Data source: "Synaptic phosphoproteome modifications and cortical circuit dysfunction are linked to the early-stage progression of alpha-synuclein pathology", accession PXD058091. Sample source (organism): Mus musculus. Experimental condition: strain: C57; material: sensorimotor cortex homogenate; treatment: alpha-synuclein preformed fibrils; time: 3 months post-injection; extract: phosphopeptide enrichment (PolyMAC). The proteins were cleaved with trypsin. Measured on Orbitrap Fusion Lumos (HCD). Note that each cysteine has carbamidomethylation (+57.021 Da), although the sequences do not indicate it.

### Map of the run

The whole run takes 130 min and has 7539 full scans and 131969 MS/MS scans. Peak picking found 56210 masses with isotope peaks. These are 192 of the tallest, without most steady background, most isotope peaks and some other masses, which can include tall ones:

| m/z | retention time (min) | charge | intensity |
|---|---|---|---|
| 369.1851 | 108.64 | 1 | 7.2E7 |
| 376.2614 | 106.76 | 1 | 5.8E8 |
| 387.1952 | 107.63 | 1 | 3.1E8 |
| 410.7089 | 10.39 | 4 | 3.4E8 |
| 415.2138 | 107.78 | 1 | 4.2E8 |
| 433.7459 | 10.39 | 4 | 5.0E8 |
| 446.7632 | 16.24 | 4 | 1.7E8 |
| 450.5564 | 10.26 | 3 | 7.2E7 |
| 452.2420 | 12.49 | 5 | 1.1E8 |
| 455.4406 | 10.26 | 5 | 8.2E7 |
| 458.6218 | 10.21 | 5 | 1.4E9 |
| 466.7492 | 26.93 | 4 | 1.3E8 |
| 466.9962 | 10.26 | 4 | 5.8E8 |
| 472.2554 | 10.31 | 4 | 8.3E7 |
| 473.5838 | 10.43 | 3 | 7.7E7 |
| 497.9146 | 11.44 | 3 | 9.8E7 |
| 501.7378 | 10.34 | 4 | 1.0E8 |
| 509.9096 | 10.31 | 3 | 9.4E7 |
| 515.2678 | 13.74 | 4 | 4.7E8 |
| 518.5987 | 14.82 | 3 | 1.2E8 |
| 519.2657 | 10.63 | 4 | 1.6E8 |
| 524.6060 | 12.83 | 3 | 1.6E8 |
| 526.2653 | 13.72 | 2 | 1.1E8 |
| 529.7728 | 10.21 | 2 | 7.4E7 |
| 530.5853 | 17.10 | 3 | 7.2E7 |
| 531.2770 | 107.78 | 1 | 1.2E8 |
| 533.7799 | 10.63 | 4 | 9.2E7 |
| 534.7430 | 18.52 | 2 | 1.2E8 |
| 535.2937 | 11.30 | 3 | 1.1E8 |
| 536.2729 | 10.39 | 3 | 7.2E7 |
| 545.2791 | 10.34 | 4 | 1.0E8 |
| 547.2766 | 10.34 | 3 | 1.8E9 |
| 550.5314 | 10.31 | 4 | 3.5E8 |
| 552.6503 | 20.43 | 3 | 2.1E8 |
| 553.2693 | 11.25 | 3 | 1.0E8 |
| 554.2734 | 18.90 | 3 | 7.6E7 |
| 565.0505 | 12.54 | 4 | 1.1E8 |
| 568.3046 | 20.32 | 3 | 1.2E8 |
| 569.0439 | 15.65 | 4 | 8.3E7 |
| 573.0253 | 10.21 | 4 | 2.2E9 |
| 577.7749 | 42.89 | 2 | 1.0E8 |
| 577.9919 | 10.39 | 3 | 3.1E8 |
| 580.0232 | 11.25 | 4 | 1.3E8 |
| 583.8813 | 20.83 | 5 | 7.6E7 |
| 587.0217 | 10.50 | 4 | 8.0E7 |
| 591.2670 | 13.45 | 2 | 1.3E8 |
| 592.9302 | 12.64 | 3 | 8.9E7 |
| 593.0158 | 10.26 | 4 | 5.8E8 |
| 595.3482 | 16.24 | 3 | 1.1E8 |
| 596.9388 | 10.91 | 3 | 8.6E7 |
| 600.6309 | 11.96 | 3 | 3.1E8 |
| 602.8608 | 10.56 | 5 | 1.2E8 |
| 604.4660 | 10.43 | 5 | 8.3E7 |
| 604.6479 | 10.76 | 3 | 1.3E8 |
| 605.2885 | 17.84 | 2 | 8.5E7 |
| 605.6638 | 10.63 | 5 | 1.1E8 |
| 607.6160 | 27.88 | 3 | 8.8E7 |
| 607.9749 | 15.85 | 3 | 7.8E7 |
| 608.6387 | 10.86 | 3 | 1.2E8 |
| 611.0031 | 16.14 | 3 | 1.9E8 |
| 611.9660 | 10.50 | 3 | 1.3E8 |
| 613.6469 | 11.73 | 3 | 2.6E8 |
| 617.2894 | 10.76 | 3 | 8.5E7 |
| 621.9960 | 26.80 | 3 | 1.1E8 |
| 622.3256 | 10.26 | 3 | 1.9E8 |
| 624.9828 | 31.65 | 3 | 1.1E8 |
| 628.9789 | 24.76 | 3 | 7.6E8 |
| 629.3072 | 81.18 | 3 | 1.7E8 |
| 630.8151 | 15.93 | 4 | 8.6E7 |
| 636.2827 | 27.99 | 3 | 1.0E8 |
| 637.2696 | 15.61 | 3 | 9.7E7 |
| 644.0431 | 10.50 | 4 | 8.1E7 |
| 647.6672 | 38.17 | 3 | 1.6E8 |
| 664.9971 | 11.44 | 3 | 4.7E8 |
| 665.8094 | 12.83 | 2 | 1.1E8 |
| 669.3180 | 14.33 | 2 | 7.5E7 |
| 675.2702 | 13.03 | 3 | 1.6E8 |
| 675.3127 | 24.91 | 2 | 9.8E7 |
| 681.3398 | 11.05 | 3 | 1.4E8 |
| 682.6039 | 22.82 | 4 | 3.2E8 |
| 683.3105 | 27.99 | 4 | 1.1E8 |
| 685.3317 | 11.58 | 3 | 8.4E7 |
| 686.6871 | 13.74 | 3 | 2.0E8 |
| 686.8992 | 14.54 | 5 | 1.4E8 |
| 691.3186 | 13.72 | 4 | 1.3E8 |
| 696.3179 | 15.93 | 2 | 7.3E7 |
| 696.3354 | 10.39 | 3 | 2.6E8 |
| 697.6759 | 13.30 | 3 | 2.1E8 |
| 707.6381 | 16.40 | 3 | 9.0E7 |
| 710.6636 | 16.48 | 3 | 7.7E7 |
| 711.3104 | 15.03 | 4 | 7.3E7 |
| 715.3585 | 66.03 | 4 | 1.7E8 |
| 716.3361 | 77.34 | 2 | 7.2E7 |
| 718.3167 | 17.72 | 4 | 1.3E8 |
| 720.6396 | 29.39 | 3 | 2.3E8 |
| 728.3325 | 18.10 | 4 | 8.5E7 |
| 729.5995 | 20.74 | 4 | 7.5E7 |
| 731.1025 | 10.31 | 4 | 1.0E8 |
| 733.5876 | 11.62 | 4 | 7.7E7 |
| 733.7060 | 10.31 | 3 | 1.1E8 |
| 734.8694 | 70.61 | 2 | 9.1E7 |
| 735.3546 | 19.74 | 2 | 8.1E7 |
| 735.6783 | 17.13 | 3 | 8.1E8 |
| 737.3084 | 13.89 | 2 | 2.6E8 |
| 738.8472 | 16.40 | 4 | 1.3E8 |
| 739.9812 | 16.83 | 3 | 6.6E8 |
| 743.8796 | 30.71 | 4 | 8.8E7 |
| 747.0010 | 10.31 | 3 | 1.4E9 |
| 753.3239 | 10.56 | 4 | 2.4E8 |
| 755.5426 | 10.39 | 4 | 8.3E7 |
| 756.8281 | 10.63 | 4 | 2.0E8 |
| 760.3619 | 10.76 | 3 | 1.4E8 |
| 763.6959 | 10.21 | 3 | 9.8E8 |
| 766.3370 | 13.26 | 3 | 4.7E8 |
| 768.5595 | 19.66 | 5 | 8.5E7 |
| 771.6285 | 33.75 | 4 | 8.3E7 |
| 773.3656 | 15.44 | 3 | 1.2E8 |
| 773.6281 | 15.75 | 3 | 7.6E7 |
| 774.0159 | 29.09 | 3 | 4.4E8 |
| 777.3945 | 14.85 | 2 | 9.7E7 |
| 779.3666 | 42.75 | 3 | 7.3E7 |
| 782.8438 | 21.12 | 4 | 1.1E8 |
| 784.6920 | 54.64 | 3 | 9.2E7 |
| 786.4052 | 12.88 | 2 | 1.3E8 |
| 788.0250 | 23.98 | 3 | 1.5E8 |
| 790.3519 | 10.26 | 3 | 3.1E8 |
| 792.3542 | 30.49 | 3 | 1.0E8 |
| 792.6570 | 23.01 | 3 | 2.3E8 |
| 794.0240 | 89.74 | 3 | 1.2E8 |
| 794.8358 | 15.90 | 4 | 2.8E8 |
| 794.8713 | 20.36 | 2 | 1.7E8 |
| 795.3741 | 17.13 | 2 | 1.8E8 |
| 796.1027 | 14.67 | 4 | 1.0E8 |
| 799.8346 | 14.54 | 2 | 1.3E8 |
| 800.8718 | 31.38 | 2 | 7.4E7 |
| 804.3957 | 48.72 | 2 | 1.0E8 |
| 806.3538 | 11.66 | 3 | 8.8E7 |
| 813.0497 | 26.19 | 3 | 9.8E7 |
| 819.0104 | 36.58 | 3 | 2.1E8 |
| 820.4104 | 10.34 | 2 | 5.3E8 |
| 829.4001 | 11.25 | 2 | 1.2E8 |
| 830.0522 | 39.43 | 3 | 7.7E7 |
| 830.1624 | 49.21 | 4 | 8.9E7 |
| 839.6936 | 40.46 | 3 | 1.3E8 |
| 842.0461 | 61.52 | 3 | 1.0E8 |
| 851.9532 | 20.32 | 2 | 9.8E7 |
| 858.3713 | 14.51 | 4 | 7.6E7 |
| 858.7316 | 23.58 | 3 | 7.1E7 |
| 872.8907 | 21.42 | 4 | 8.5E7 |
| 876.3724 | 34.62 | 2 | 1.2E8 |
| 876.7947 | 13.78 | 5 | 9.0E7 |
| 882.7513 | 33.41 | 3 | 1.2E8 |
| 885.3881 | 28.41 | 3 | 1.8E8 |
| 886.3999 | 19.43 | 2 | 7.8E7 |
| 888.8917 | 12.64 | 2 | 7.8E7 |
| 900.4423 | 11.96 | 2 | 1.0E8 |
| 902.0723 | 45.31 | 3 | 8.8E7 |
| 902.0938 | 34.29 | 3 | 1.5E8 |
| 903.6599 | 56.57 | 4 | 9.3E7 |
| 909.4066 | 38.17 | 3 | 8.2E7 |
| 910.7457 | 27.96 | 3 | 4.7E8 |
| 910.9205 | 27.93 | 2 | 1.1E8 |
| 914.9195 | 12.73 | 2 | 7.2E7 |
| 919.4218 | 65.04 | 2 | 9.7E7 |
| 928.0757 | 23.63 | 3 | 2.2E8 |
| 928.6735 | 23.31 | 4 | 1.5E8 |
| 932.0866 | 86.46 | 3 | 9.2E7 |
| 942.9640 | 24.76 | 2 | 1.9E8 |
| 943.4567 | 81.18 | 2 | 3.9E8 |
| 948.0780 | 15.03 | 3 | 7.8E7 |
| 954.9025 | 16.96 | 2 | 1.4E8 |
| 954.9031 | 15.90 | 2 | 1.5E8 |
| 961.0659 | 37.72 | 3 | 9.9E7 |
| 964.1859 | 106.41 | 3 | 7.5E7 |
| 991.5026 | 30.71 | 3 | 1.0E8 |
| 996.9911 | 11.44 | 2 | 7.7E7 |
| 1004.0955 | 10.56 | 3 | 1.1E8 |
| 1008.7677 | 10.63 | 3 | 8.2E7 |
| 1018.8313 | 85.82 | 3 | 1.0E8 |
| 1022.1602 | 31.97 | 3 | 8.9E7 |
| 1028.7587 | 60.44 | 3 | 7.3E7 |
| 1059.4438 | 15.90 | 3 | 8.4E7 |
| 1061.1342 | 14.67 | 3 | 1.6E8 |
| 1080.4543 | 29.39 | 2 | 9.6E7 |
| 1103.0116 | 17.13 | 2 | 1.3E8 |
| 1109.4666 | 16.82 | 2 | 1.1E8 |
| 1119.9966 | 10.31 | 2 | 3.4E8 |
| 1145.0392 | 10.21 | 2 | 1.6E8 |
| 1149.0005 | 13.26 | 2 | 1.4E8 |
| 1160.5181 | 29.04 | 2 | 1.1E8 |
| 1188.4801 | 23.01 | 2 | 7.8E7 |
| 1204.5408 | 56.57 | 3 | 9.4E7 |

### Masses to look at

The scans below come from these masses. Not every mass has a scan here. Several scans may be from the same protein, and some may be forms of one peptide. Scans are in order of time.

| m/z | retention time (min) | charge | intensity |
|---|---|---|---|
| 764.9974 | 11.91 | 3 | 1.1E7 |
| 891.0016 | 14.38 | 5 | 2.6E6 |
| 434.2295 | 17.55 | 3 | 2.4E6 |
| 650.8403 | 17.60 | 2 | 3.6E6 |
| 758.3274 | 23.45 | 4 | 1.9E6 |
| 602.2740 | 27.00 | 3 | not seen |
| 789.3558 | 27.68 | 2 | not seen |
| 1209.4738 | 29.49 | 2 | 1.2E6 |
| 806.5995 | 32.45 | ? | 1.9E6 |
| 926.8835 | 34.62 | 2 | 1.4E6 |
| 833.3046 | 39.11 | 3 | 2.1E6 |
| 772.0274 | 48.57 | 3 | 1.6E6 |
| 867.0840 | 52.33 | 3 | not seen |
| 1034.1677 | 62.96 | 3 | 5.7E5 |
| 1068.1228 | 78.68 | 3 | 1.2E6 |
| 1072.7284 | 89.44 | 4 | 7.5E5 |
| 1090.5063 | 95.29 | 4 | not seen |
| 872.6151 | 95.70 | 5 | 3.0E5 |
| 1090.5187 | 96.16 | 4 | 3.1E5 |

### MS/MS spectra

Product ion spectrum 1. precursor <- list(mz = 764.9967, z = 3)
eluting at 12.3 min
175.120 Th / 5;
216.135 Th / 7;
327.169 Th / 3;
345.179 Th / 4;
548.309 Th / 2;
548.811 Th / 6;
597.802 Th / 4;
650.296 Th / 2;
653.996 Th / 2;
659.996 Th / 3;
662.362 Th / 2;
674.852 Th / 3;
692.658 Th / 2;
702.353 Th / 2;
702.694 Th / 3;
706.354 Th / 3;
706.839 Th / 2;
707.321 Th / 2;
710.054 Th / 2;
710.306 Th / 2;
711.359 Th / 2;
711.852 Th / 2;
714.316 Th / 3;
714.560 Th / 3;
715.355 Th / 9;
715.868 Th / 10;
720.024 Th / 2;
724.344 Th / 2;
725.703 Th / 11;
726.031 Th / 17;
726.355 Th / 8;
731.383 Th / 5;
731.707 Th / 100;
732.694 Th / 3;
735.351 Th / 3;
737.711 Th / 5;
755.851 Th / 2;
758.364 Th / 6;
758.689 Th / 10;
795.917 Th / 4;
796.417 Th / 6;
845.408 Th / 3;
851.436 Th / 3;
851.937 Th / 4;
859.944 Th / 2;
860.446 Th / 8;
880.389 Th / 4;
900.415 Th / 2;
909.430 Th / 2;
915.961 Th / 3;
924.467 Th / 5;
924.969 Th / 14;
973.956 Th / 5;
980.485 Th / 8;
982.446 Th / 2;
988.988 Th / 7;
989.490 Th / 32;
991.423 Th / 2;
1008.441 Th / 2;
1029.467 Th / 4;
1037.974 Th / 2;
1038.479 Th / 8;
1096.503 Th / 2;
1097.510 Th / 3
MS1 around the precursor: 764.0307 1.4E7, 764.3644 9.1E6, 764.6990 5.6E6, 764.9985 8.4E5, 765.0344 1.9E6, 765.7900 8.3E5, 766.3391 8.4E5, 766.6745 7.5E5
Best match: RS(ph)SEDKQEMLQTEGSQCAK as its M+1 isotope
Conf.: less likely, 25%
Alternatives: RSS(ph)EDKQEMLQTEGSQCAK as its M+1 isotope, less likely, 25%
Protein: V-type proton ATPase subunit H (Atp6v1h, Q8BVE3), if the peptide is right
Fragment matches, taking the likeliest candidate: 650.296 is y6, 880.389 is y8, 1008.441 is y9, 991.423 is y9-NH3

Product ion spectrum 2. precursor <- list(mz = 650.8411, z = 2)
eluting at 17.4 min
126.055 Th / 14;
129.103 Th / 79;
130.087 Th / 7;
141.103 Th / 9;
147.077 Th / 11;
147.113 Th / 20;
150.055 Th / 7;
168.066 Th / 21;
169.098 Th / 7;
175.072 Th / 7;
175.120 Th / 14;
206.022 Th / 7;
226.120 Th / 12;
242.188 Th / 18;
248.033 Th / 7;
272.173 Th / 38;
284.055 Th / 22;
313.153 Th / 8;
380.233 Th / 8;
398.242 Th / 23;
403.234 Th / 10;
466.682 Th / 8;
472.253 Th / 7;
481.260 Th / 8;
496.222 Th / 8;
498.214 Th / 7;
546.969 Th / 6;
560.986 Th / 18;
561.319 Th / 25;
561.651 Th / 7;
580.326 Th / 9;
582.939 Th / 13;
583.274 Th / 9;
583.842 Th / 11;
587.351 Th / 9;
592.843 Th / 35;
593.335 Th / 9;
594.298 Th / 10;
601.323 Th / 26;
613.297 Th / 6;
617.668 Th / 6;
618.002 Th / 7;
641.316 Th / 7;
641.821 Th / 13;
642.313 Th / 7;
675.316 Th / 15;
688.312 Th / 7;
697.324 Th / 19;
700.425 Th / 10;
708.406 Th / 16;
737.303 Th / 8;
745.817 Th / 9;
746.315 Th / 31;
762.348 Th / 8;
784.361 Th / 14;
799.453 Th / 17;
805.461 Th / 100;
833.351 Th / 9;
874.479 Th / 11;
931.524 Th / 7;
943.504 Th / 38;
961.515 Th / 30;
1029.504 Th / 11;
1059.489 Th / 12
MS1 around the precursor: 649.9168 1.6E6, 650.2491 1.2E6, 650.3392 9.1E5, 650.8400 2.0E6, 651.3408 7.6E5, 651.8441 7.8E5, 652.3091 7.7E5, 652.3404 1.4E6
Best match: LKSS(ph)PPPLEPR
Conf.: highly likely, 95%
Protein: Glutamate receptor interacting protein 2 (Grip2, G3XA20)
Fragment matches: 175.120 is y1, 272.173 is y2, 708.406 is y6, 805.461 is y7, 403.234 is y7++, 1059.489 is y9, 594.298 is y10++, 242.188 is b2, 496.222 is b4, 1029.504 is b9, 874.479 is y8-H3PO4, 961.515 is y9-H3PO4, 481.260 is y9-H3PO4++, 398.242 is b4-H3PO4, 931.524 is b9-H3PO4

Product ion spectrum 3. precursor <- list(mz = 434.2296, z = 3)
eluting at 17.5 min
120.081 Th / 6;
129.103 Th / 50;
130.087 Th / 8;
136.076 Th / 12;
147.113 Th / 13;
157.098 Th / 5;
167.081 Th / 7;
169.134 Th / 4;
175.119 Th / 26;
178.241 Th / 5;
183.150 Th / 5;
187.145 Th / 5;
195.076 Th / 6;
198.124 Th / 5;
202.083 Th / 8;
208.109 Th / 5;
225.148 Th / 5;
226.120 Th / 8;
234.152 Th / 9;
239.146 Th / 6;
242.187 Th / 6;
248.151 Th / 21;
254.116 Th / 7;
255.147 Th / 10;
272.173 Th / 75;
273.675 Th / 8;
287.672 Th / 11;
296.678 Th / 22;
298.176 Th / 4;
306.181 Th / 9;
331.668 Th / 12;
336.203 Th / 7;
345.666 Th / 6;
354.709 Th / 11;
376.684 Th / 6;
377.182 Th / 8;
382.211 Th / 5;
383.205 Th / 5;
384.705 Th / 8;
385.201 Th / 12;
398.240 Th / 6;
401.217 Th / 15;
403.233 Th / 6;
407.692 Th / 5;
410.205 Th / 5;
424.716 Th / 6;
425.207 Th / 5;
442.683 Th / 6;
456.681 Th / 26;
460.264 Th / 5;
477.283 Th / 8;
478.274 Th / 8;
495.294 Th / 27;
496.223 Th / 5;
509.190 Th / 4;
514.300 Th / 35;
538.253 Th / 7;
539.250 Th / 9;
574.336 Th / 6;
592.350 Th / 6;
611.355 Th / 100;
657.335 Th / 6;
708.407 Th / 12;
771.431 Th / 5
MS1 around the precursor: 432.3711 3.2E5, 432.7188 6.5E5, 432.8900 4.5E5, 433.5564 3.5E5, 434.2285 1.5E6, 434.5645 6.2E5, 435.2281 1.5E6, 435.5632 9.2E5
Same neutral mass as scan 2, in a different charge state and at about the same time. Shared peaks include that scan's b2, b4, y1, y2, y6 and y7++.
Best match: LKSS(ph)PPPLEPR
Conf.: more likely than not, 65%
Alternatives: LKS(ph)SPPPLEPR, less likely, 30%
Protein: Glutamate receptor interacting protein 2 (Grip2, G3XA20)
Fragment matches, taking the likeliest candidate: 175.119 is y1, 272.173 is y2, 401.217 is y3, 514.300 is y4, 611.355 is y5, 306.181 is y5++, 708.407 is y6, 354.709 is y6++, 403.233 is y7++, 242.187 is b2, 496.223 is b4, 345.666 is b6++, 255.147 is y2-NH3, 383.205 is y3-H2O, 398.240 is b4-H3PO4, 495.294 is b5-H3PO4, 248.151 is b5-H3PO4++, 592.350 is b6-H3PO4, 296.678 is b6-H3PO4++

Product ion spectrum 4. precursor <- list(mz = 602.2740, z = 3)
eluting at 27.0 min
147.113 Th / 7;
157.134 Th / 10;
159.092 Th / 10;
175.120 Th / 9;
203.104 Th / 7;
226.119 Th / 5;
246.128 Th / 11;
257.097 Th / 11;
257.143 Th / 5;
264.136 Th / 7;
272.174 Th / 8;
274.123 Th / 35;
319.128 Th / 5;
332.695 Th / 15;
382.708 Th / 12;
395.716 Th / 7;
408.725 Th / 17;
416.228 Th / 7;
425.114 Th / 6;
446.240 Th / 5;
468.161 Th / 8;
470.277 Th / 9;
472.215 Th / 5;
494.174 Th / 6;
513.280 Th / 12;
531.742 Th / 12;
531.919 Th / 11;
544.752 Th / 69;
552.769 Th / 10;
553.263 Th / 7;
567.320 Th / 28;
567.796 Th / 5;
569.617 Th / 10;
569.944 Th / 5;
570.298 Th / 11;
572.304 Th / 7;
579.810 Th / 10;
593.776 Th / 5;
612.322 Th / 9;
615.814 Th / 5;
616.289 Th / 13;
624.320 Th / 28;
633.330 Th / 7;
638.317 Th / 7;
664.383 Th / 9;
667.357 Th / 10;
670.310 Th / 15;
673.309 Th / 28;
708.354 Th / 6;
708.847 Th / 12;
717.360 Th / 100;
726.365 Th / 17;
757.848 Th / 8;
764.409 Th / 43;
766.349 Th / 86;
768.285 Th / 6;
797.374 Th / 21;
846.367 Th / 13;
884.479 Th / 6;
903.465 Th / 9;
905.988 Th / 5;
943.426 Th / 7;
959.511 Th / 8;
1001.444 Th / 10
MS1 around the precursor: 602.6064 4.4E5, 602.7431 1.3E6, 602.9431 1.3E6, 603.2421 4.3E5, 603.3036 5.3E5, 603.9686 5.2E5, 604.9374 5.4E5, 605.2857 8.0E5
Best match: LCWNGSRS(ph)PPGPPGSR
Conf.: more likely than not, 70%
Alternatives: LCWNGS(ph)RSPPGPPGSR, less likely, 30%
Protein: Guanylate cyclase soluble subunit alpha-2 (Gucy1a2, F8VQK3)
Fragment matches, taking the likeliest candidate: 175.120 is y1, 416.228 is y4, 513.280 is y5, 257.143 is y5++, 570.298 is y6, 667.357 is y7, 764.409 is y8, 382.708 is y8++, 616.289 is y12++, 673.309 is y13++, 766.349 is y14++, 846.367 is y15++, 274.123 is b2, 624.320 is y13-H3PO4++, 717.360 is y14-H3PO4++, 797.374 is y15-H3PO4++, 943.426 is b8-H3PO4, 472.215 is b8-H3PO4++, 246.128 is a2, 569.617 is parent-H3PO4+++, 446.240 is int(PPGPP), 468.161 is int(GSRS(ph)), 159.092 is Imm-W

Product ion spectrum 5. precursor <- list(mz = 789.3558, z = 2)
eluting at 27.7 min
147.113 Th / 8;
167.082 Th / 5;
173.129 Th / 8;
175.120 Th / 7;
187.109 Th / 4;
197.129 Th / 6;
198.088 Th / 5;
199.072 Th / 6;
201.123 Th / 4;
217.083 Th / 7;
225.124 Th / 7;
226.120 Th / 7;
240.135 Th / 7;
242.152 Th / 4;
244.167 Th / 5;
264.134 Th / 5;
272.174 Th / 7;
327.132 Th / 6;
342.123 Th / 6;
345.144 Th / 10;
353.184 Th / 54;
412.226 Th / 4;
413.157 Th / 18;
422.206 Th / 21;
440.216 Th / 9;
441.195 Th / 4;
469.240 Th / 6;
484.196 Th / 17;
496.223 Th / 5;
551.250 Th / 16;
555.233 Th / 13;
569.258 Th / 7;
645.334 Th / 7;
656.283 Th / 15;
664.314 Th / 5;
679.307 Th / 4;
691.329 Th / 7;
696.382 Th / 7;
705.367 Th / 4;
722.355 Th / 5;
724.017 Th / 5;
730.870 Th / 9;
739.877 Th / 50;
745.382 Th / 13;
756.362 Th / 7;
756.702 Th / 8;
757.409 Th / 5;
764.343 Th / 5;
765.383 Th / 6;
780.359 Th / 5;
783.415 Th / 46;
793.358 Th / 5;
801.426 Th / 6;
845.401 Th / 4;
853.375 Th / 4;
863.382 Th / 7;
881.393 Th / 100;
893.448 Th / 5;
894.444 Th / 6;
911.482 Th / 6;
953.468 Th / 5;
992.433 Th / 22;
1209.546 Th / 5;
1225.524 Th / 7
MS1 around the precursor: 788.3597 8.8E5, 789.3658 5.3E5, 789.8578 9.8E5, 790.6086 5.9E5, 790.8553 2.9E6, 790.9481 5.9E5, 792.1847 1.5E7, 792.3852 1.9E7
Best match: (pyro)-QLQSEQPQTAAARS(ph)
Conf.: almost certain, 99%
Protein: V-type proton ATPase subunit H (Atp6v1h, Q8BVE3)
Fragment matches: 342.123 is y2, 413.157 is y3, 484.196 is y4, 555.233 is y5, 656.283 is y6, 881.393 is y8, 441.195 is y8++, 1225.524 is y11, 225.124 is b2, 353.184 is b3, 440.216 is b4, 569.258 is b5, 783.415 is y8-H3PO4, 863.382 is y8-H2O, 911.482 is y9-H3PO4, 992.433 is y9-NH3, 496.223 is y9-H2O++, 422.206 is b4-H2O, 551.250 is b5-H2O, 679.307 is b6-H2O, 197.129 is a2, 780.359 is parent-H2O++, 199.072 is int(SE-H2O), 217.083 is int(SE), 226.120 is int(QP), 242.152 is int(LQ), 327.132 is int(QSE-H2O), 345.144 is int(QSE), 469.240 is int(PQTAA)

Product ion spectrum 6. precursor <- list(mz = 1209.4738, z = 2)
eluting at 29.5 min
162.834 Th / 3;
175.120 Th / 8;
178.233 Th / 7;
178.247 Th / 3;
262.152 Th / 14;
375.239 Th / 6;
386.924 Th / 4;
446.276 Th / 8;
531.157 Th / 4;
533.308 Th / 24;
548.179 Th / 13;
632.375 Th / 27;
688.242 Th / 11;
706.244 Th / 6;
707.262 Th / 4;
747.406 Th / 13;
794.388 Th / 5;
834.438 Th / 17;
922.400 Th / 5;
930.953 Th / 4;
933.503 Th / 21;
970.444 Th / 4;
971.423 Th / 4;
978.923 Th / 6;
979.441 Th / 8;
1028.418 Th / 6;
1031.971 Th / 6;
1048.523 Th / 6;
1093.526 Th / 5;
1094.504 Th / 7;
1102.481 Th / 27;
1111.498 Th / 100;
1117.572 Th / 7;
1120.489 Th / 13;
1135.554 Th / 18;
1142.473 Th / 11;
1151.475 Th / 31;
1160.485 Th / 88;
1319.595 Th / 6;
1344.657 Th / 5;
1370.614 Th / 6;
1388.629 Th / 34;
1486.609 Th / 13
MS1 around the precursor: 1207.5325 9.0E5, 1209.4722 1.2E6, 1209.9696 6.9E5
Best match: SCDNASAKS(ph)S(ph)DSDVSDVSAISR
Conf.: highly likely, 85%
Alternatives: SCDNASAKS(ph)SDS(ph)DVSDVSAISR, less likely, 10%
Protein: Regulating synaptic membrane exocytosis protein 1 (Rims1, Q99NE5)
Fragment matches, taking the likeliest candidate: 175.120 is y1, 262.152 is y2, 375.239 is y3, 446.276 is y4, 533.308 is y5, 632.375 is y6, 747.406 is y7, 834.438 is y8, 933.503 is y9, 1048.523 is y10, 1135.554 is y11, 1028.418 is y19++, 548.179 is b5, 706.244 is b7, 1319.595 is y13-H3PO4, 1486.609 is y14-H3PO4, 922.400 is y18-H3PO4++, 979.441 is y19-H3PO4++, 531.157 is b5-NH3, 688.242 is b7-H2O, 1160.485 is parent-H3PO4++

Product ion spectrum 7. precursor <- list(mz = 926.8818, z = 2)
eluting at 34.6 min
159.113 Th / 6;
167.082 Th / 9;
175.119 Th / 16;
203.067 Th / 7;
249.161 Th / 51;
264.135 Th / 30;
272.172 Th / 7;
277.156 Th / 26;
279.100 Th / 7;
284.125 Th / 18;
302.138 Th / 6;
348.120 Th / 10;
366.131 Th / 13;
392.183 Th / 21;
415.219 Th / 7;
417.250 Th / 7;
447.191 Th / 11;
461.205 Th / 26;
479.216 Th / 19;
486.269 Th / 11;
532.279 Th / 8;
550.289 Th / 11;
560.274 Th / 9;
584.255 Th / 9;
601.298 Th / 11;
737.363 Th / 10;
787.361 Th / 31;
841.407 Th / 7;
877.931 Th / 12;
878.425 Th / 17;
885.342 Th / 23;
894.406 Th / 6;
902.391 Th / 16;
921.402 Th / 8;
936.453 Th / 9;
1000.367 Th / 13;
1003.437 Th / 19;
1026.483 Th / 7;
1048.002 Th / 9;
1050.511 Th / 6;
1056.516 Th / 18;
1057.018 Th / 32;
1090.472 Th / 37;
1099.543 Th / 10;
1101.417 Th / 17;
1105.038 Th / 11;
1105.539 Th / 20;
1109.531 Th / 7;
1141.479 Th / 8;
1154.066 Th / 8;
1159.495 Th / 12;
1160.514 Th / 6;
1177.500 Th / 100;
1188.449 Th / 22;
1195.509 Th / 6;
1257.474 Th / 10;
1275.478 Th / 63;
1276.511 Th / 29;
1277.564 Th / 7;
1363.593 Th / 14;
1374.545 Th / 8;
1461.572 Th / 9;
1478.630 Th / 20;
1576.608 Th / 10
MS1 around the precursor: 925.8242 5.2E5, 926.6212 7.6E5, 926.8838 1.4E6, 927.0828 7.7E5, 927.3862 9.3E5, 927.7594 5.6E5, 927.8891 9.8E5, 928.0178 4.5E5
Best match: LYDSVSSTDGEDS(ph)LER
Conf.: almost certain, 99%
Protein: Neurabin-1 (Ppp1r9a, Q7TN74)
Fragment matches: 175.119 is y1, 417.250 is y3, 885.342 is y7, 1000.367 is y8, 1101.417 is y9, 1188.449 is y10, 1275.478 is y11, 1374.545 is y12, 1461.572 is y13, 1576.608 is y14, 277.156 is b2, 392.183 is b3, 479.216 is b4, 486.269 is y4-H3PO4, 601.298 is y5-H3PO4, 787.361 is y7-H3PO4, 902.391 is y8-H3PO4, 1003.437 is y9-H3PO4, 1090.472 is y10-H3PO4, 1177.500 is y11-H3PO4, 1257.474 is y11-H2O, 1363.593 is y13-H3PO4, 1478.630 is y14-H3PO4, 461.205 is b4-H2O, 560.274 is b5-H2O, 249.161 is a2, 203.067 is int(DS), 279.100 is int(YD), 284.125 is int(DSV-H2O), 302.138 is int(DSV), 348.120 is int(YDS-H2O), 366.131 is int(YDS)

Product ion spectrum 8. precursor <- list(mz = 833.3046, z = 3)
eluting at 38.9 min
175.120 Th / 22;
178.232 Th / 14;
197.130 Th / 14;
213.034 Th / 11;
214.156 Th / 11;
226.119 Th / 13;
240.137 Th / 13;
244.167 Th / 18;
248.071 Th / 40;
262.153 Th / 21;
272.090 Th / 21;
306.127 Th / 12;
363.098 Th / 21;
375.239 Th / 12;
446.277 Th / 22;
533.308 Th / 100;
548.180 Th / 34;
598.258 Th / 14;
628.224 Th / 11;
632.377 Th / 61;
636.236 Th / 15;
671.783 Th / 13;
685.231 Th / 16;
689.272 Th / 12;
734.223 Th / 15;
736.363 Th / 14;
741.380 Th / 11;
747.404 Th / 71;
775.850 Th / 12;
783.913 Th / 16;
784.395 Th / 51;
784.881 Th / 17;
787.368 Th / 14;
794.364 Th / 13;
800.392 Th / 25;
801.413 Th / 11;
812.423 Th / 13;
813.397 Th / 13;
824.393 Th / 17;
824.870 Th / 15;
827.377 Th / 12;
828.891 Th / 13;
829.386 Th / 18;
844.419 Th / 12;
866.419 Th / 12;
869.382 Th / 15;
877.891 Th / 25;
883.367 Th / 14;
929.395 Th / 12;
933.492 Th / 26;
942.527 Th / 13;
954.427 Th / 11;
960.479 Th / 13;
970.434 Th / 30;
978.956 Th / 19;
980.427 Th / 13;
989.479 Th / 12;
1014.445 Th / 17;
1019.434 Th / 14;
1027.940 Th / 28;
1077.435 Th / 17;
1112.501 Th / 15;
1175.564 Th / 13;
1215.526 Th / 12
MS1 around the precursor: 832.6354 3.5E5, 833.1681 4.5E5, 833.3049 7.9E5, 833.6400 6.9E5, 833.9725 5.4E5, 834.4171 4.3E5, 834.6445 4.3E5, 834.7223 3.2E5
Best match: SCDNASAKS(ph)S(ph)DS(ph)DVSDVSAISR
Conf.: less likely, 35%
Alternatives: SCDNAS(ph)AKS(ph)SDS(ph)DVSDVSAISR, less likely, 15%; SCDNAS(ph)AKSS(ph)DS(ph)DVSDVSAISR, less likely, 10%; SCDNAS(ph)AKS(ph)S(ph)DSDVSDVSAISR, less likely, 10%
Protein: Regulating synaptic membrane exocytosis protein 1 (Rims1, Q99NE5), if the peptide is right
Fragment matches, taking the likeliest candidate: 175.120 is y1, 262.153 is y2, 375.239 is y3, 446.277 is y4, 533.308 is y5, 632.377 is y6, 747.404 is y7, 933.492 is y9, 1215.526 is y11, 248.071 is b2, 363.098 is b3, 548.180 is b5, 883.367 is y16-H3PO4++, 734.223 is b13-H3PO4++

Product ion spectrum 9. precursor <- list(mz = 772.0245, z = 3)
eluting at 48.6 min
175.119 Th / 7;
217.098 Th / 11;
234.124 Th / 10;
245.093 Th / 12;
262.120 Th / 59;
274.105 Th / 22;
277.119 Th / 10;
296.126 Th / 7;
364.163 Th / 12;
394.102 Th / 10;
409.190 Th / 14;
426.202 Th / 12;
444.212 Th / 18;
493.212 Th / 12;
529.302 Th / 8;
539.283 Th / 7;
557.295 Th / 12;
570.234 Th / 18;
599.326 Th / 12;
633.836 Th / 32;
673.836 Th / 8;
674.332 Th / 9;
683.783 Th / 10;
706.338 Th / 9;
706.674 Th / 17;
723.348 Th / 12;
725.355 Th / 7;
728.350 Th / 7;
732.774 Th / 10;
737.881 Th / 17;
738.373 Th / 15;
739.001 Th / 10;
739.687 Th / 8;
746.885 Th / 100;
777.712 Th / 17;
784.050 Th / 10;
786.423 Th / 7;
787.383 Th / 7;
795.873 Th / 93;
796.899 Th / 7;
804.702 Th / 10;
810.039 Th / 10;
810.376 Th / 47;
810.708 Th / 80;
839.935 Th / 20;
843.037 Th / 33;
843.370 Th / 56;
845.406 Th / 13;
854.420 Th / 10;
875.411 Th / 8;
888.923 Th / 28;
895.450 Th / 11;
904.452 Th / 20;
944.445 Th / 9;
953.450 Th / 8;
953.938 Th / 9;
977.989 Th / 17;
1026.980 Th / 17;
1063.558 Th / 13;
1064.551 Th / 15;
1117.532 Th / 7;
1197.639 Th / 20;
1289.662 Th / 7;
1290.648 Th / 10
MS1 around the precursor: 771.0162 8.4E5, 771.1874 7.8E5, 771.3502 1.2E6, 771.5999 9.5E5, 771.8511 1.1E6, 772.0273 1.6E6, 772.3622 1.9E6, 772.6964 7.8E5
Best match: FNFESVPES(ph)PGEKGHFANLK
Conf.: highly likely, 90%
Protein: Trafficking protein particle complex subunit 9 (Trappc9, Q3U0M1)
Fragment matches: 786.423 is y7, 1197.639 is y11, 599.326 is y11++, 795.873 is y14++, 845.406 is y15++, 888.923 is y16++, 953.450 is y17++, 1026.980 is y18++, 262.120 is b2, 409.190 is b3, 633.836 is y12-H3PO4++, 746.885 is y14-H3PO4++, 839.935 is y16-H3PO4++, 904.452 is y17-H3PO4++, 944.445 is y17-H2O++, 977.989 is y18-H3PO4++, 245.093 is b2-NH3, 234.124 is a2, 277.119 is int(FE), 394.102 is int(PES(ph))

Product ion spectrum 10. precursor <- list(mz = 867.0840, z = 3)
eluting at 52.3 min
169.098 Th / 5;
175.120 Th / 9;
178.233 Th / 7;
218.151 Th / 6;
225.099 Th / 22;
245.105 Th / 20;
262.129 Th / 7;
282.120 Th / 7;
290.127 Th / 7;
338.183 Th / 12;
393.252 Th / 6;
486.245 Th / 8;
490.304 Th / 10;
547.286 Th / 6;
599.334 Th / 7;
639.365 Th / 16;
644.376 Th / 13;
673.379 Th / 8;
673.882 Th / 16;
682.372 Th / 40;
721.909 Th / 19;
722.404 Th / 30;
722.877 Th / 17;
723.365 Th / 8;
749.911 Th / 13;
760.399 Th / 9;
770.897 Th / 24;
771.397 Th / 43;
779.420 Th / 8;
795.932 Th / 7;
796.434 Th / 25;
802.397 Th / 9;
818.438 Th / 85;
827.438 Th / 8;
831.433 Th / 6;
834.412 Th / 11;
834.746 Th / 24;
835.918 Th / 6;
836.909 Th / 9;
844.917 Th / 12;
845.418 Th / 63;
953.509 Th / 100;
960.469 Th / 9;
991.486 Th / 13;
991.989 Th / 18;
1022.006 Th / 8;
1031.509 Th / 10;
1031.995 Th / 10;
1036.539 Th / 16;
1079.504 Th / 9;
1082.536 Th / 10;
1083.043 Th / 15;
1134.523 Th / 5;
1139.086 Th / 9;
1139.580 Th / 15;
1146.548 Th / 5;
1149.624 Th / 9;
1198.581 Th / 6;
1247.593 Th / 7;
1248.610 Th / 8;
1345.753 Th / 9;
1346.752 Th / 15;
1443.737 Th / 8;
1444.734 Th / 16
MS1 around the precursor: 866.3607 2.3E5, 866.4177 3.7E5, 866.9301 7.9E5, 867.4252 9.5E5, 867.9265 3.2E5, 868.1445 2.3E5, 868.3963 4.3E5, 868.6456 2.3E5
Best match: SHILS(ph)PRNEPLEDAEANVVGSER
Conf.: highly likely, 90%
Protein: Neurabin-1 (Ppp1r9a, Q7TN74)
Fragment matches: 175.120 is y1, 547.286 is y5, 760.399 is y7, 831.433 is y8, 960.469 is y9, 1031.509 is y10, 1146.548 is y11, 991.486 is y18++, 225.099 is b2, 338.183 is b3, 1082.536 is y20-H3PO4++, 1139.086 is y21-H3PO4++, 1247.593 is y22-H2O++, 771.397 is b14-H3PO4++, 835.918 is b15-H3PO4++, 834.412 is parent-H3PO4+++, 834.746 is parent-H3PO4+++ M+1, 991.989 is y18++ M+1, 1083.043 is y20-H3PO4++ M+1, 1139.580 is y21-H3PO4++ M+1

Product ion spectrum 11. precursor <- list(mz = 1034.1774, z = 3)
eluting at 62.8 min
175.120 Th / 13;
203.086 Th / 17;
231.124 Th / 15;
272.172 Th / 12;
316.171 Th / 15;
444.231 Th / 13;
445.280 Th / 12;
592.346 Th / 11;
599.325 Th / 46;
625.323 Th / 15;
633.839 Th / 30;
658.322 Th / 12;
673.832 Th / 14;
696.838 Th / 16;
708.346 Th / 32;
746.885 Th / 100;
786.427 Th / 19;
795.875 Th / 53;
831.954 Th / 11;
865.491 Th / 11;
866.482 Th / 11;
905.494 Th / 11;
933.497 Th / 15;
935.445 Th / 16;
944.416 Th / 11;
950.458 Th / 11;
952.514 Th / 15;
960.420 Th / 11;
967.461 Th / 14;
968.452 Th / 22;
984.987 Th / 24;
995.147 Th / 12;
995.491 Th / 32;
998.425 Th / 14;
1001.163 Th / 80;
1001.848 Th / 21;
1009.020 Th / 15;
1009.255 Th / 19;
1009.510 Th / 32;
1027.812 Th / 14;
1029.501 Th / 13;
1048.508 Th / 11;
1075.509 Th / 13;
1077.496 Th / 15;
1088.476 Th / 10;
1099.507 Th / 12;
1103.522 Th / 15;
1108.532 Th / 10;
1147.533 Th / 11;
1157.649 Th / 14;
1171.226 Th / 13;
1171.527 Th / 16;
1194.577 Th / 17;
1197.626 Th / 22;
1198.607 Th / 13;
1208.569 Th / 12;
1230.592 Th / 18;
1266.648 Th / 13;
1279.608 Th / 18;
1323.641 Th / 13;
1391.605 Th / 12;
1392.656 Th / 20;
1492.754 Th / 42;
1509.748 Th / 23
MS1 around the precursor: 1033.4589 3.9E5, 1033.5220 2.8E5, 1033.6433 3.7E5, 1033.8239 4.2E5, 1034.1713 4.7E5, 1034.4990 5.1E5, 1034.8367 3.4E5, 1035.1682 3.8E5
Best match: MAIQVDKFNFESVPES(ph)PGEKGHFANLK as its M+1 isotope
Conf.: highly likely, 90%
Protein: Trafficking protein particle complex subunit 9 (Trappc9, Q3U0M1)
Fragment matches: 445.280 is y4, 592.346 is y5, 1197.626 is y11, 599.325 is y11++, 795.875 is y14++, 1392.656 is y24++, 203.086 is b2, 316.171 is b3, 444.231 is b4, 658.322 is b6, 786.427 is b7, 933.497 is b8, 1194.577 is b10, 1323.641 is b11, 1509.748 is b13, 1266.648 is y12-H3PO4, 633.839 is y12-H3PO4++, 1492.754 is y14-H3PO4, 746.885 is y14-H3PO4++, 1029.501 is b9-H2O, 696.838 is b12-H2O++, 1108.532 is b20-H3PO4++, 905.494 is a8, 1001.163 is parent-H3PO4+++, 1027.812 is parent-H2O+++

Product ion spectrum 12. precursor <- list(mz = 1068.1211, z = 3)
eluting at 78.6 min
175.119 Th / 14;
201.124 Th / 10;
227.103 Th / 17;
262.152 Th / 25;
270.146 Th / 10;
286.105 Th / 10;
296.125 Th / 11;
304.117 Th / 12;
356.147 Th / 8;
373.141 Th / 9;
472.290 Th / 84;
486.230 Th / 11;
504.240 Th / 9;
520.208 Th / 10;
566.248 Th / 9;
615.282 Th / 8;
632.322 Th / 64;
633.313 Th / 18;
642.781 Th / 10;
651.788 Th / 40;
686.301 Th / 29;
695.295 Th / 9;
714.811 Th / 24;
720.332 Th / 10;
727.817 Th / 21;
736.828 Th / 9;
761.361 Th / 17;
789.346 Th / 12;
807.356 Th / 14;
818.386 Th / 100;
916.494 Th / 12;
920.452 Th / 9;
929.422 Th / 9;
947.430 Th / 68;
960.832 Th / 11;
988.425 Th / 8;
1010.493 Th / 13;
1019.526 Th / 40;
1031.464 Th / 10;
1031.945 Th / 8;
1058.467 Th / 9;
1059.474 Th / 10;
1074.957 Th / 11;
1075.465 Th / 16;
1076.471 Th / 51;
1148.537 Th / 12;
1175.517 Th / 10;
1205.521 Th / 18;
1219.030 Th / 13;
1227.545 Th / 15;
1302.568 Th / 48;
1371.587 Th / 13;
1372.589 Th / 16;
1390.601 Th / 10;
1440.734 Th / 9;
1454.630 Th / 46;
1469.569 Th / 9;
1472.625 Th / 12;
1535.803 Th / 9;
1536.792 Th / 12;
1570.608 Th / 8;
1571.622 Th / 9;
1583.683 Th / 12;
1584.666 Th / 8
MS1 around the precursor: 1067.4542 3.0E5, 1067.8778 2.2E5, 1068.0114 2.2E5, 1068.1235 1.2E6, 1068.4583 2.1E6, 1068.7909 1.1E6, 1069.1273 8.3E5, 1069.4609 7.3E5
Best match: ISSESFSSLSSDYLETS(ph)PEEEGECPLSR
Conf.: almost certain, 99%
Protein: Guanylate cyclase soluble subunit alpha-2 (Gucy1a2, F8VQK3)
Fragment matches: 175.119 is y1, 262.152 is y2, 472.290 is y4, 632.322 is y5, 761.361 is y6, 818.386 is y7, 947.430 is y8, 1076.471 is y9, 1205.521 is y10, 1302.568 is y11, 651.788 is y11++, 1469.569 is y12, 1570.608 is y13, 201.124 is b2, 1227.545 is b12, 1390.601 is b13, 929.422 is y8-H2O, 1058.467 is y9-H2O, 642.781 is y11-H2O++, 1371.587 is y12-H3PO4, 686.301 is y12-H3PO4++, 736.828 is y13-H3PO4++, 270.146 is b3-H2O, 807.356 is b8-H2O, 1372.589 is b13-H2O, 227.103 is int(PE), 286.105 is int(SSE-H2O), 304.117 is int(SSE), 356.147 is int(PEE), 1059.474 is y9-H2O M+1, 1571.622 is y13 M+1

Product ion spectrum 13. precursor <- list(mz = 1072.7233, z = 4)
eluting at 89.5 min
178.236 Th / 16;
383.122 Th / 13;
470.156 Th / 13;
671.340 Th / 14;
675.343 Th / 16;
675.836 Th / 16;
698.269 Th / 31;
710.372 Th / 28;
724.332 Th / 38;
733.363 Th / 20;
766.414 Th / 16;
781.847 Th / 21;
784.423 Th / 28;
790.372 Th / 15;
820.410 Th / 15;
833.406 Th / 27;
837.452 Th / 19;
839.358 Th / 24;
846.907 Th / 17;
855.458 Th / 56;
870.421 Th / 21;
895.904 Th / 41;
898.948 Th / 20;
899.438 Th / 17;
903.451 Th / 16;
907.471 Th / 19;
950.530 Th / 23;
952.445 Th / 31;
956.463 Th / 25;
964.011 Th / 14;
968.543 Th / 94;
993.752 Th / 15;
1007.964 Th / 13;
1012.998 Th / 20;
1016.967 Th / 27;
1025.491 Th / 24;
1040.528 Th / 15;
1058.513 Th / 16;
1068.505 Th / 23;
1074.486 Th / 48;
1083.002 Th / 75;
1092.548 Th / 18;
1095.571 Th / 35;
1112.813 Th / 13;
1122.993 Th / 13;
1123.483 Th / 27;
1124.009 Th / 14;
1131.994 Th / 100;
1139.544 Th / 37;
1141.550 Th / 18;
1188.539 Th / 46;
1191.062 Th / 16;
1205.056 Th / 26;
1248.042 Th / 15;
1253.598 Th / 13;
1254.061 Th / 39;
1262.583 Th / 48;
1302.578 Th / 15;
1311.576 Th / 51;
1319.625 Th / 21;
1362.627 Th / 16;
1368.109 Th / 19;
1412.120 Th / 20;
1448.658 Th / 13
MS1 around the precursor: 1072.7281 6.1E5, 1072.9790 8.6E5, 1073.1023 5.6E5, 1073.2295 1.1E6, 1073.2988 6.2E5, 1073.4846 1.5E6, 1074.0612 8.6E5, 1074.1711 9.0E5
Best match: TPGLSQSLALSS(ph)DESLDMIDDEILDDGQS(ph)PKHTQSQNR
Conf.: about even, 60%
Alternatives: TPGLSQSLALSSDES(ph)LDMIDDEILDDGQS(ph)PKHTQSQNR, less likely, 25%; TPGLSQSLALS(ph)SDESLDMIDDEILDDGQS(ph)PKHTQSQNR, less likely, 15%
Protein: Neurabin-1 (Ppp1r9a, Q7TN74)
Fragment matches, taking the likeliest candidate: 733.363 is y6, 870.421 is y7, 1095.571 is y9, 1262.583 is y10, 724.332 is y12++, 781.847 is y13++, 839.358 is y14++, 895.904 is y15++, 952.445 is y16++, 1016.967 is y17++, 1074.486 is y18++, 1131.994 is y19++, 1188.539 is y20++, 1254.061 is y21++, 1311.576 is y22++, 1368.109 is y23++, 671.340 is b7, 784.423 is b8, 855.458 is b9, 968.543 is b10, 675.343 is y12-H3PO4++, 790.372 is y14-H3PO4++, 846.907 is y15-H3PO4++, 903.451 is y16-H3PO4++, 1007.964 is y17-H2O++, 1025.491 is y18-H3PO4++, 1083.002 is y19-H3PO4++, 1122.993 is y19-H2O++, 1123.483 is y19-NH3++, 1139.544 is y20-H3PO4++, 1205.056 is y21-H3PO4++, 1302.578 is y22-H2O++, 1362.627 is y24-H3PO4++, 766.414 is b8-H2O, 837.452 is b9-H2O, 950.530 is b10-H2O, 1448.658 is b14-H2O

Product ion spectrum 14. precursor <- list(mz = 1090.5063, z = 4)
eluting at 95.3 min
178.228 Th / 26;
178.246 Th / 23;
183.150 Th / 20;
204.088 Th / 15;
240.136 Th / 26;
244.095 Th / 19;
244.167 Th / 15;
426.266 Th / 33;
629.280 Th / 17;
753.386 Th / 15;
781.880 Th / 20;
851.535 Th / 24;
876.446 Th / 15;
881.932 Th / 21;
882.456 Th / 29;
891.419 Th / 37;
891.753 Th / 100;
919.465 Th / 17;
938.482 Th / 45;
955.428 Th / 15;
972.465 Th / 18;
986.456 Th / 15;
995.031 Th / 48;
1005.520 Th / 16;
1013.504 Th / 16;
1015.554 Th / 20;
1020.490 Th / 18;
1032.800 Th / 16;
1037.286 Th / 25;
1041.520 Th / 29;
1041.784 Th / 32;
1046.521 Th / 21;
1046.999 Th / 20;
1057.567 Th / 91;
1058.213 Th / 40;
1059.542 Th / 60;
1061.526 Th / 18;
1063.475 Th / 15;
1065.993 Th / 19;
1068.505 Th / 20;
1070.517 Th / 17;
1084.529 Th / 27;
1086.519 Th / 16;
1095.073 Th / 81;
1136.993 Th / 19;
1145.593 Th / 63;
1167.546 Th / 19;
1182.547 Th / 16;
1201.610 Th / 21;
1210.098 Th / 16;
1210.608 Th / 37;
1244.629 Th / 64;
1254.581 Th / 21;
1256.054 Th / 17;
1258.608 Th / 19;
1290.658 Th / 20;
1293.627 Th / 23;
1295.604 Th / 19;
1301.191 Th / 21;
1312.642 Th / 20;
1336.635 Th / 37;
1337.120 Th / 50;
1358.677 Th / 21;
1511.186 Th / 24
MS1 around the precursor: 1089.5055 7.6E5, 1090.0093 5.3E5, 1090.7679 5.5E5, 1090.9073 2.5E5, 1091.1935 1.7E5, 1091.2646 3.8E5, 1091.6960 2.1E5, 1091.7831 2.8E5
Best match: LPPIHQFS(ph)IESDTDLS(ph)ETAELIEEYEVFDPTRPRPK
Conf.: more likely than not, 65%
Alternatives: LPPIHQFSIES(ph)DTDLS(ph)ETAELIEEYEVFDPTRPRPK, less likely, 15%
Protein: Adenylate kinase isoenzyme 5 (Ak5, Q920P5), if the peptide is right
Fragment matches, taking the likeliest candidate: 244.167 is y2, 851.535 is y7, 426.266 is y7++, 881.932 is y14++, 938.482 is y15++, 995.031 is y16++, 1059.542 is y17++, 1095.073 is y18++, 1145.593 is y19++, 1210.098 is y20++, 1293.627 is y21++, 972.465 is y24+++, 1201.610 is y20-NH3++, 1244.629 is y21-H3PO4++, 1358.677 is y23-H3PO4++, 1015.554 is b9-H3PO4, 781.880 is b14-H3PO4++, 986.456 is b17-H3PO4++, 1136.993 is b20-H3PO4++, 183.150 is a2, 1210.608 is y20++ M+1

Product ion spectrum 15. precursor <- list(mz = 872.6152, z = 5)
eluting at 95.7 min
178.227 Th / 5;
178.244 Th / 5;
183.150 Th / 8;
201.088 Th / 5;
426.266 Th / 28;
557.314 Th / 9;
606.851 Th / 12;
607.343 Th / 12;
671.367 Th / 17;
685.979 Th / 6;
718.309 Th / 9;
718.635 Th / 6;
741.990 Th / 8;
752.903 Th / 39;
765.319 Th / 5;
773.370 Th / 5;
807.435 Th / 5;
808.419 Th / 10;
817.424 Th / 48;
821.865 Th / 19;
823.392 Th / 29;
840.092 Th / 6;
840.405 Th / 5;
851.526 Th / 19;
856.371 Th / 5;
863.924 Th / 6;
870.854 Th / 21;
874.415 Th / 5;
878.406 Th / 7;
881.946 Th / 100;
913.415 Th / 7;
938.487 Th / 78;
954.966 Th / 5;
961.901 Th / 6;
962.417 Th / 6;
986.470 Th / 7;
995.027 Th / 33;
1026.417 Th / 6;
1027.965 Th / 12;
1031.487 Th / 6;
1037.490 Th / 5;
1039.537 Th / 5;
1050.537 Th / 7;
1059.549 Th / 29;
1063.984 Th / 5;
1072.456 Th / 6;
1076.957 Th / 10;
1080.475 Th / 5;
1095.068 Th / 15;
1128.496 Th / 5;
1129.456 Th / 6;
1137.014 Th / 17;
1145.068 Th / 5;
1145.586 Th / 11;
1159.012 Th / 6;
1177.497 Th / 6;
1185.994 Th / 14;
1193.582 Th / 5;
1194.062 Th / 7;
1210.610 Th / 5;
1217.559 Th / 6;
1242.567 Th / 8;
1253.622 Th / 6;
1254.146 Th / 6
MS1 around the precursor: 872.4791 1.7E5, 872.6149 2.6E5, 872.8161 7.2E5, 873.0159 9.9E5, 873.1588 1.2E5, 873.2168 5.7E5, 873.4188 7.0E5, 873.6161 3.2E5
Best match: LPPIHQFS(ph)IES(ph)DTDLSETAELIEEYEVFDPTRPRPK
Conf.: about even, 60%
Alternatives: LPPIHQFS(ph)IESDT(ph)DLSETAELIEEYEVFDPTRPRPK, less likely, 20%; LPPIHQFSIES(ph)DT(ph)DLSETAELIEEYEVFDPTRPRPK, less likely, 5%
Protein: Adenylate kinase isoenzyme 5 (Ak5, Q920P5)
Fragment matches, taking the likeliest candidate: 851.526 is y7, 426.266 is y7++, 557.314 is y9++, 606.851 is y10++, 671.367 is y11++, 752.903 is y12++, 817.424 is y13++, 881.946 is y14++, 938.487 is y15++, 995.027 is y16++, 1059.549 is y17++, 1095.068 is y18++, 1145.586 is y19++, 1253.622 is y21++, 870.854 is b14++, 1185.994 is b20++, 808.419 is y13-H2O++, 1050.537 is y17-H2O++, 821.865 is b14-H3PO4++, 878.406 is b15-H3PO4++, 961.901 is b16-H2O++, 1026.417 is b17-H2O++, 1076.957 is b18-H2O++, 1137.014 is b20-H3PO4++, 1177.497 is b20-NH3++, 183.150 is a2, 201.088 is int(AE)

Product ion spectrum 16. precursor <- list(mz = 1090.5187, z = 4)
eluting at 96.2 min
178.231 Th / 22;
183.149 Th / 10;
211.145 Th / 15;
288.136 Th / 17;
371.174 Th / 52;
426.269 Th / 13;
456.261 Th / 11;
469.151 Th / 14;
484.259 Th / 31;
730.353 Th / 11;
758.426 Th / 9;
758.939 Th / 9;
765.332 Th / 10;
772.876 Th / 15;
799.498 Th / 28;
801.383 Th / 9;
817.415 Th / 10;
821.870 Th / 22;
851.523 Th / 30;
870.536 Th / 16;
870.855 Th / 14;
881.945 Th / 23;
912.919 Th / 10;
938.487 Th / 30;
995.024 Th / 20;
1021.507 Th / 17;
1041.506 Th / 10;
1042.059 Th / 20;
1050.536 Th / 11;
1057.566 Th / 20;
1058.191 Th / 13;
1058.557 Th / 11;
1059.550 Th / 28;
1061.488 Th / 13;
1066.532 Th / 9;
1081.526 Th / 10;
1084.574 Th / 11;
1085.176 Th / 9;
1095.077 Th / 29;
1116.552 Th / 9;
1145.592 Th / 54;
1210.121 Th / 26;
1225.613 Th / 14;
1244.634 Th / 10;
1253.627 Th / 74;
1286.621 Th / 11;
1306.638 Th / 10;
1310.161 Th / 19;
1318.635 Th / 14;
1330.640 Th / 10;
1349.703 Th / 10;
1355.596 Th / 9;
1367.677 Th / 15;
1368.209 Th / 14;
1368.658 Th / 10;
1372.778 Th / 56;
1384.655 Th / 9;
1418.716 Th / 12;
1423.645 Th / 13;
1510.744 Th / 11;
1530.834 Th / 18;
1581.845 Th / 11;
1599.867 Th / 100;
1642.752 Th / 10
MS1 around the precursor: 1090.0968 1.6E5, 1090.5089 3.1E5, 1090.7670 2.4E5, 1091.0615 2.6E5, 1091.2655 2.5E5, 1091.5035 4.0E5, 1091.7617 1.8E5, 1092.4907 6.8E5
Best match: LPPIHQFS(ph)IES(ph)DTDLSETAELIEEYEVFDPTRPRPK
Conf.: about even, 60%
Alternatives: LPPIHQFS(ph)IESDT(ph)DLSETAELIEEYEVFDPTRPRPK, less likely, 20%; LPPIHQFSIES(ph)DT(ph)DLSETAELIEEYEVFDPTRPRPK, less likely, 5%
Protein: Adenylate kinase isoenzyme 5 (Ak5, Q920P5)
Fragment matches, taking the likeliest candidate: 851.523 is y7, 426.269 is y7++, 817.415 is y13++, 881.945 is y14++, 938.487 is y15++, 995.024 is y16++, 1059.550 is y17++, 1095.077 is y18++, 1145.592 is y19++, 1210.121 is y20++, 1253.627 is y21++, 1310.161 is y22++, 1367.677 is y23++, 211.145 is b2, 870.855 is b14++, 1050.536 is y17-H2O++, 1244.634 is y21-H2O++, 821.870 is b14-H3PO4++, 183.149 is a2

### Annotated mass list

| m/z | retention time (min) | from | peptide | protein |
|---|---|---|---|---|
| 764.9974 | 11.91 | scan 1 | RS(ph)SEDKQEMLQTEGSQCAK as its M+1 isotope (only a guess) | Atp6v1h, if the peptide is right |
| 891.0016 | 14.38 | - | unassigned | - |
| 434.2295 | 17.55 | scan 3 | LKSS(ph)PPPLEPR (site uncertain) | Grip2 |
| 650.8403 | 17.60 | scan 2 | LKSS(ph)PPPLEPR | Grip2 |
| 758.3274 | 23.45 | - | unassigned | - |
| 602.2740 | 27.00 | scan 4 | LCWNGSRS(ph)PPGPPGSR (site uncertain) | Gucy1a2 |
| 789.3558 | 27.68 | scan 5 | (pyro)-QLQSEQPQTAAARS(ph) | Atp6v1h |
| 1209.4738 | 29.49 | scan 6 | SCDNASAKS(ph)S(ph)DSDVSDVSAISR (site uncertain) | Rims1 |
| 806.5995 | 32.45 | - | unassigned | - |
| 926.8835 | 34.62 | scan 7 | LYDSVSSTDGEDS(ph)LER | Ppp1r9a |
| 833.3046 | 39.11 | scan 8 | SCDNASAKS(ph)S(ph)DS(ph)DVSDVSAISR (only a guess) | Rims1, if the peptide is right |
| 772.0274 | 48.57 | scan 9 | FNFESVPES(ph)PGEKGHFANLK | Trappc9 |
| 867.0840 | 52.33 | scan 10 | SHILS(ph)PRNEPLEDAEANVVGSER | Ppp1r9a |
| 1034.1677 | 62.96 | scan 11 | MAIQVDKFNFESVPES(ph)PGEKGHFANLK as its M+1 isotope | Trappc9 |
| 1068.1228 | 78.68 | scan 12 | ISSESFSSLSSDYLETS(ph)PEEEGECPLSR | Gucy1a2 |
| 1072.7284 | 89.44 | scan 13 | TPGLSQSLALSS(ph)DESLDMIDDEILDDGQS(ph)PKHTQSQNR (site uncertain) | Ppp1r9a |
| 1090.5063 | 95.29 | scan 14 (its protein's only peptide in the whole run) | LPPIHQFS(ph)IESDTDLS(ph)ETAELIEEYEVFDPTRPRPK (uncertain) | Ak5, if the peptide is right (rests on one peptide) |
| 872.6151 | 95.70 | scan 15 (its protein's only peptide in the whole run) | LPPIHQFS(ph)IES(ph)DTDLSETAELIEEYEVFDPTRPRPK (site uncertain) | Ak5 (rests on one peptide) |
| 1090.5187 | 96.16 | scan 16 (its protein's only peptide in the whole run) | LPPIHQFS(ph)IES(ph)DTDLSETAELIEEYEVFDPTRPRPK (site uncertain) | Ak5 (rests on one peptide) |

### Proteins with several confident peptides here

- Scans 4 and 12: 2 peptides of Guanylate cyclase soluble subunit alpha-2 (Gucy1a2, F8VQK3). These scans cover residues 6-49 of its 730 residues.
- Scans 7, 10 and 13: 3 peptides of Neurabin-1 (Ppp1r9a, Q7TN74). These scans cover residues 335-357, 904-919 and 947-984 of its 1095 residues.
- Scans 9 and 11: 2 peptides of Trafficking protein particle complex subunit 9 (Trappc9, Q3U0M1). These scans cover residues 938-964 of its 1148 residues.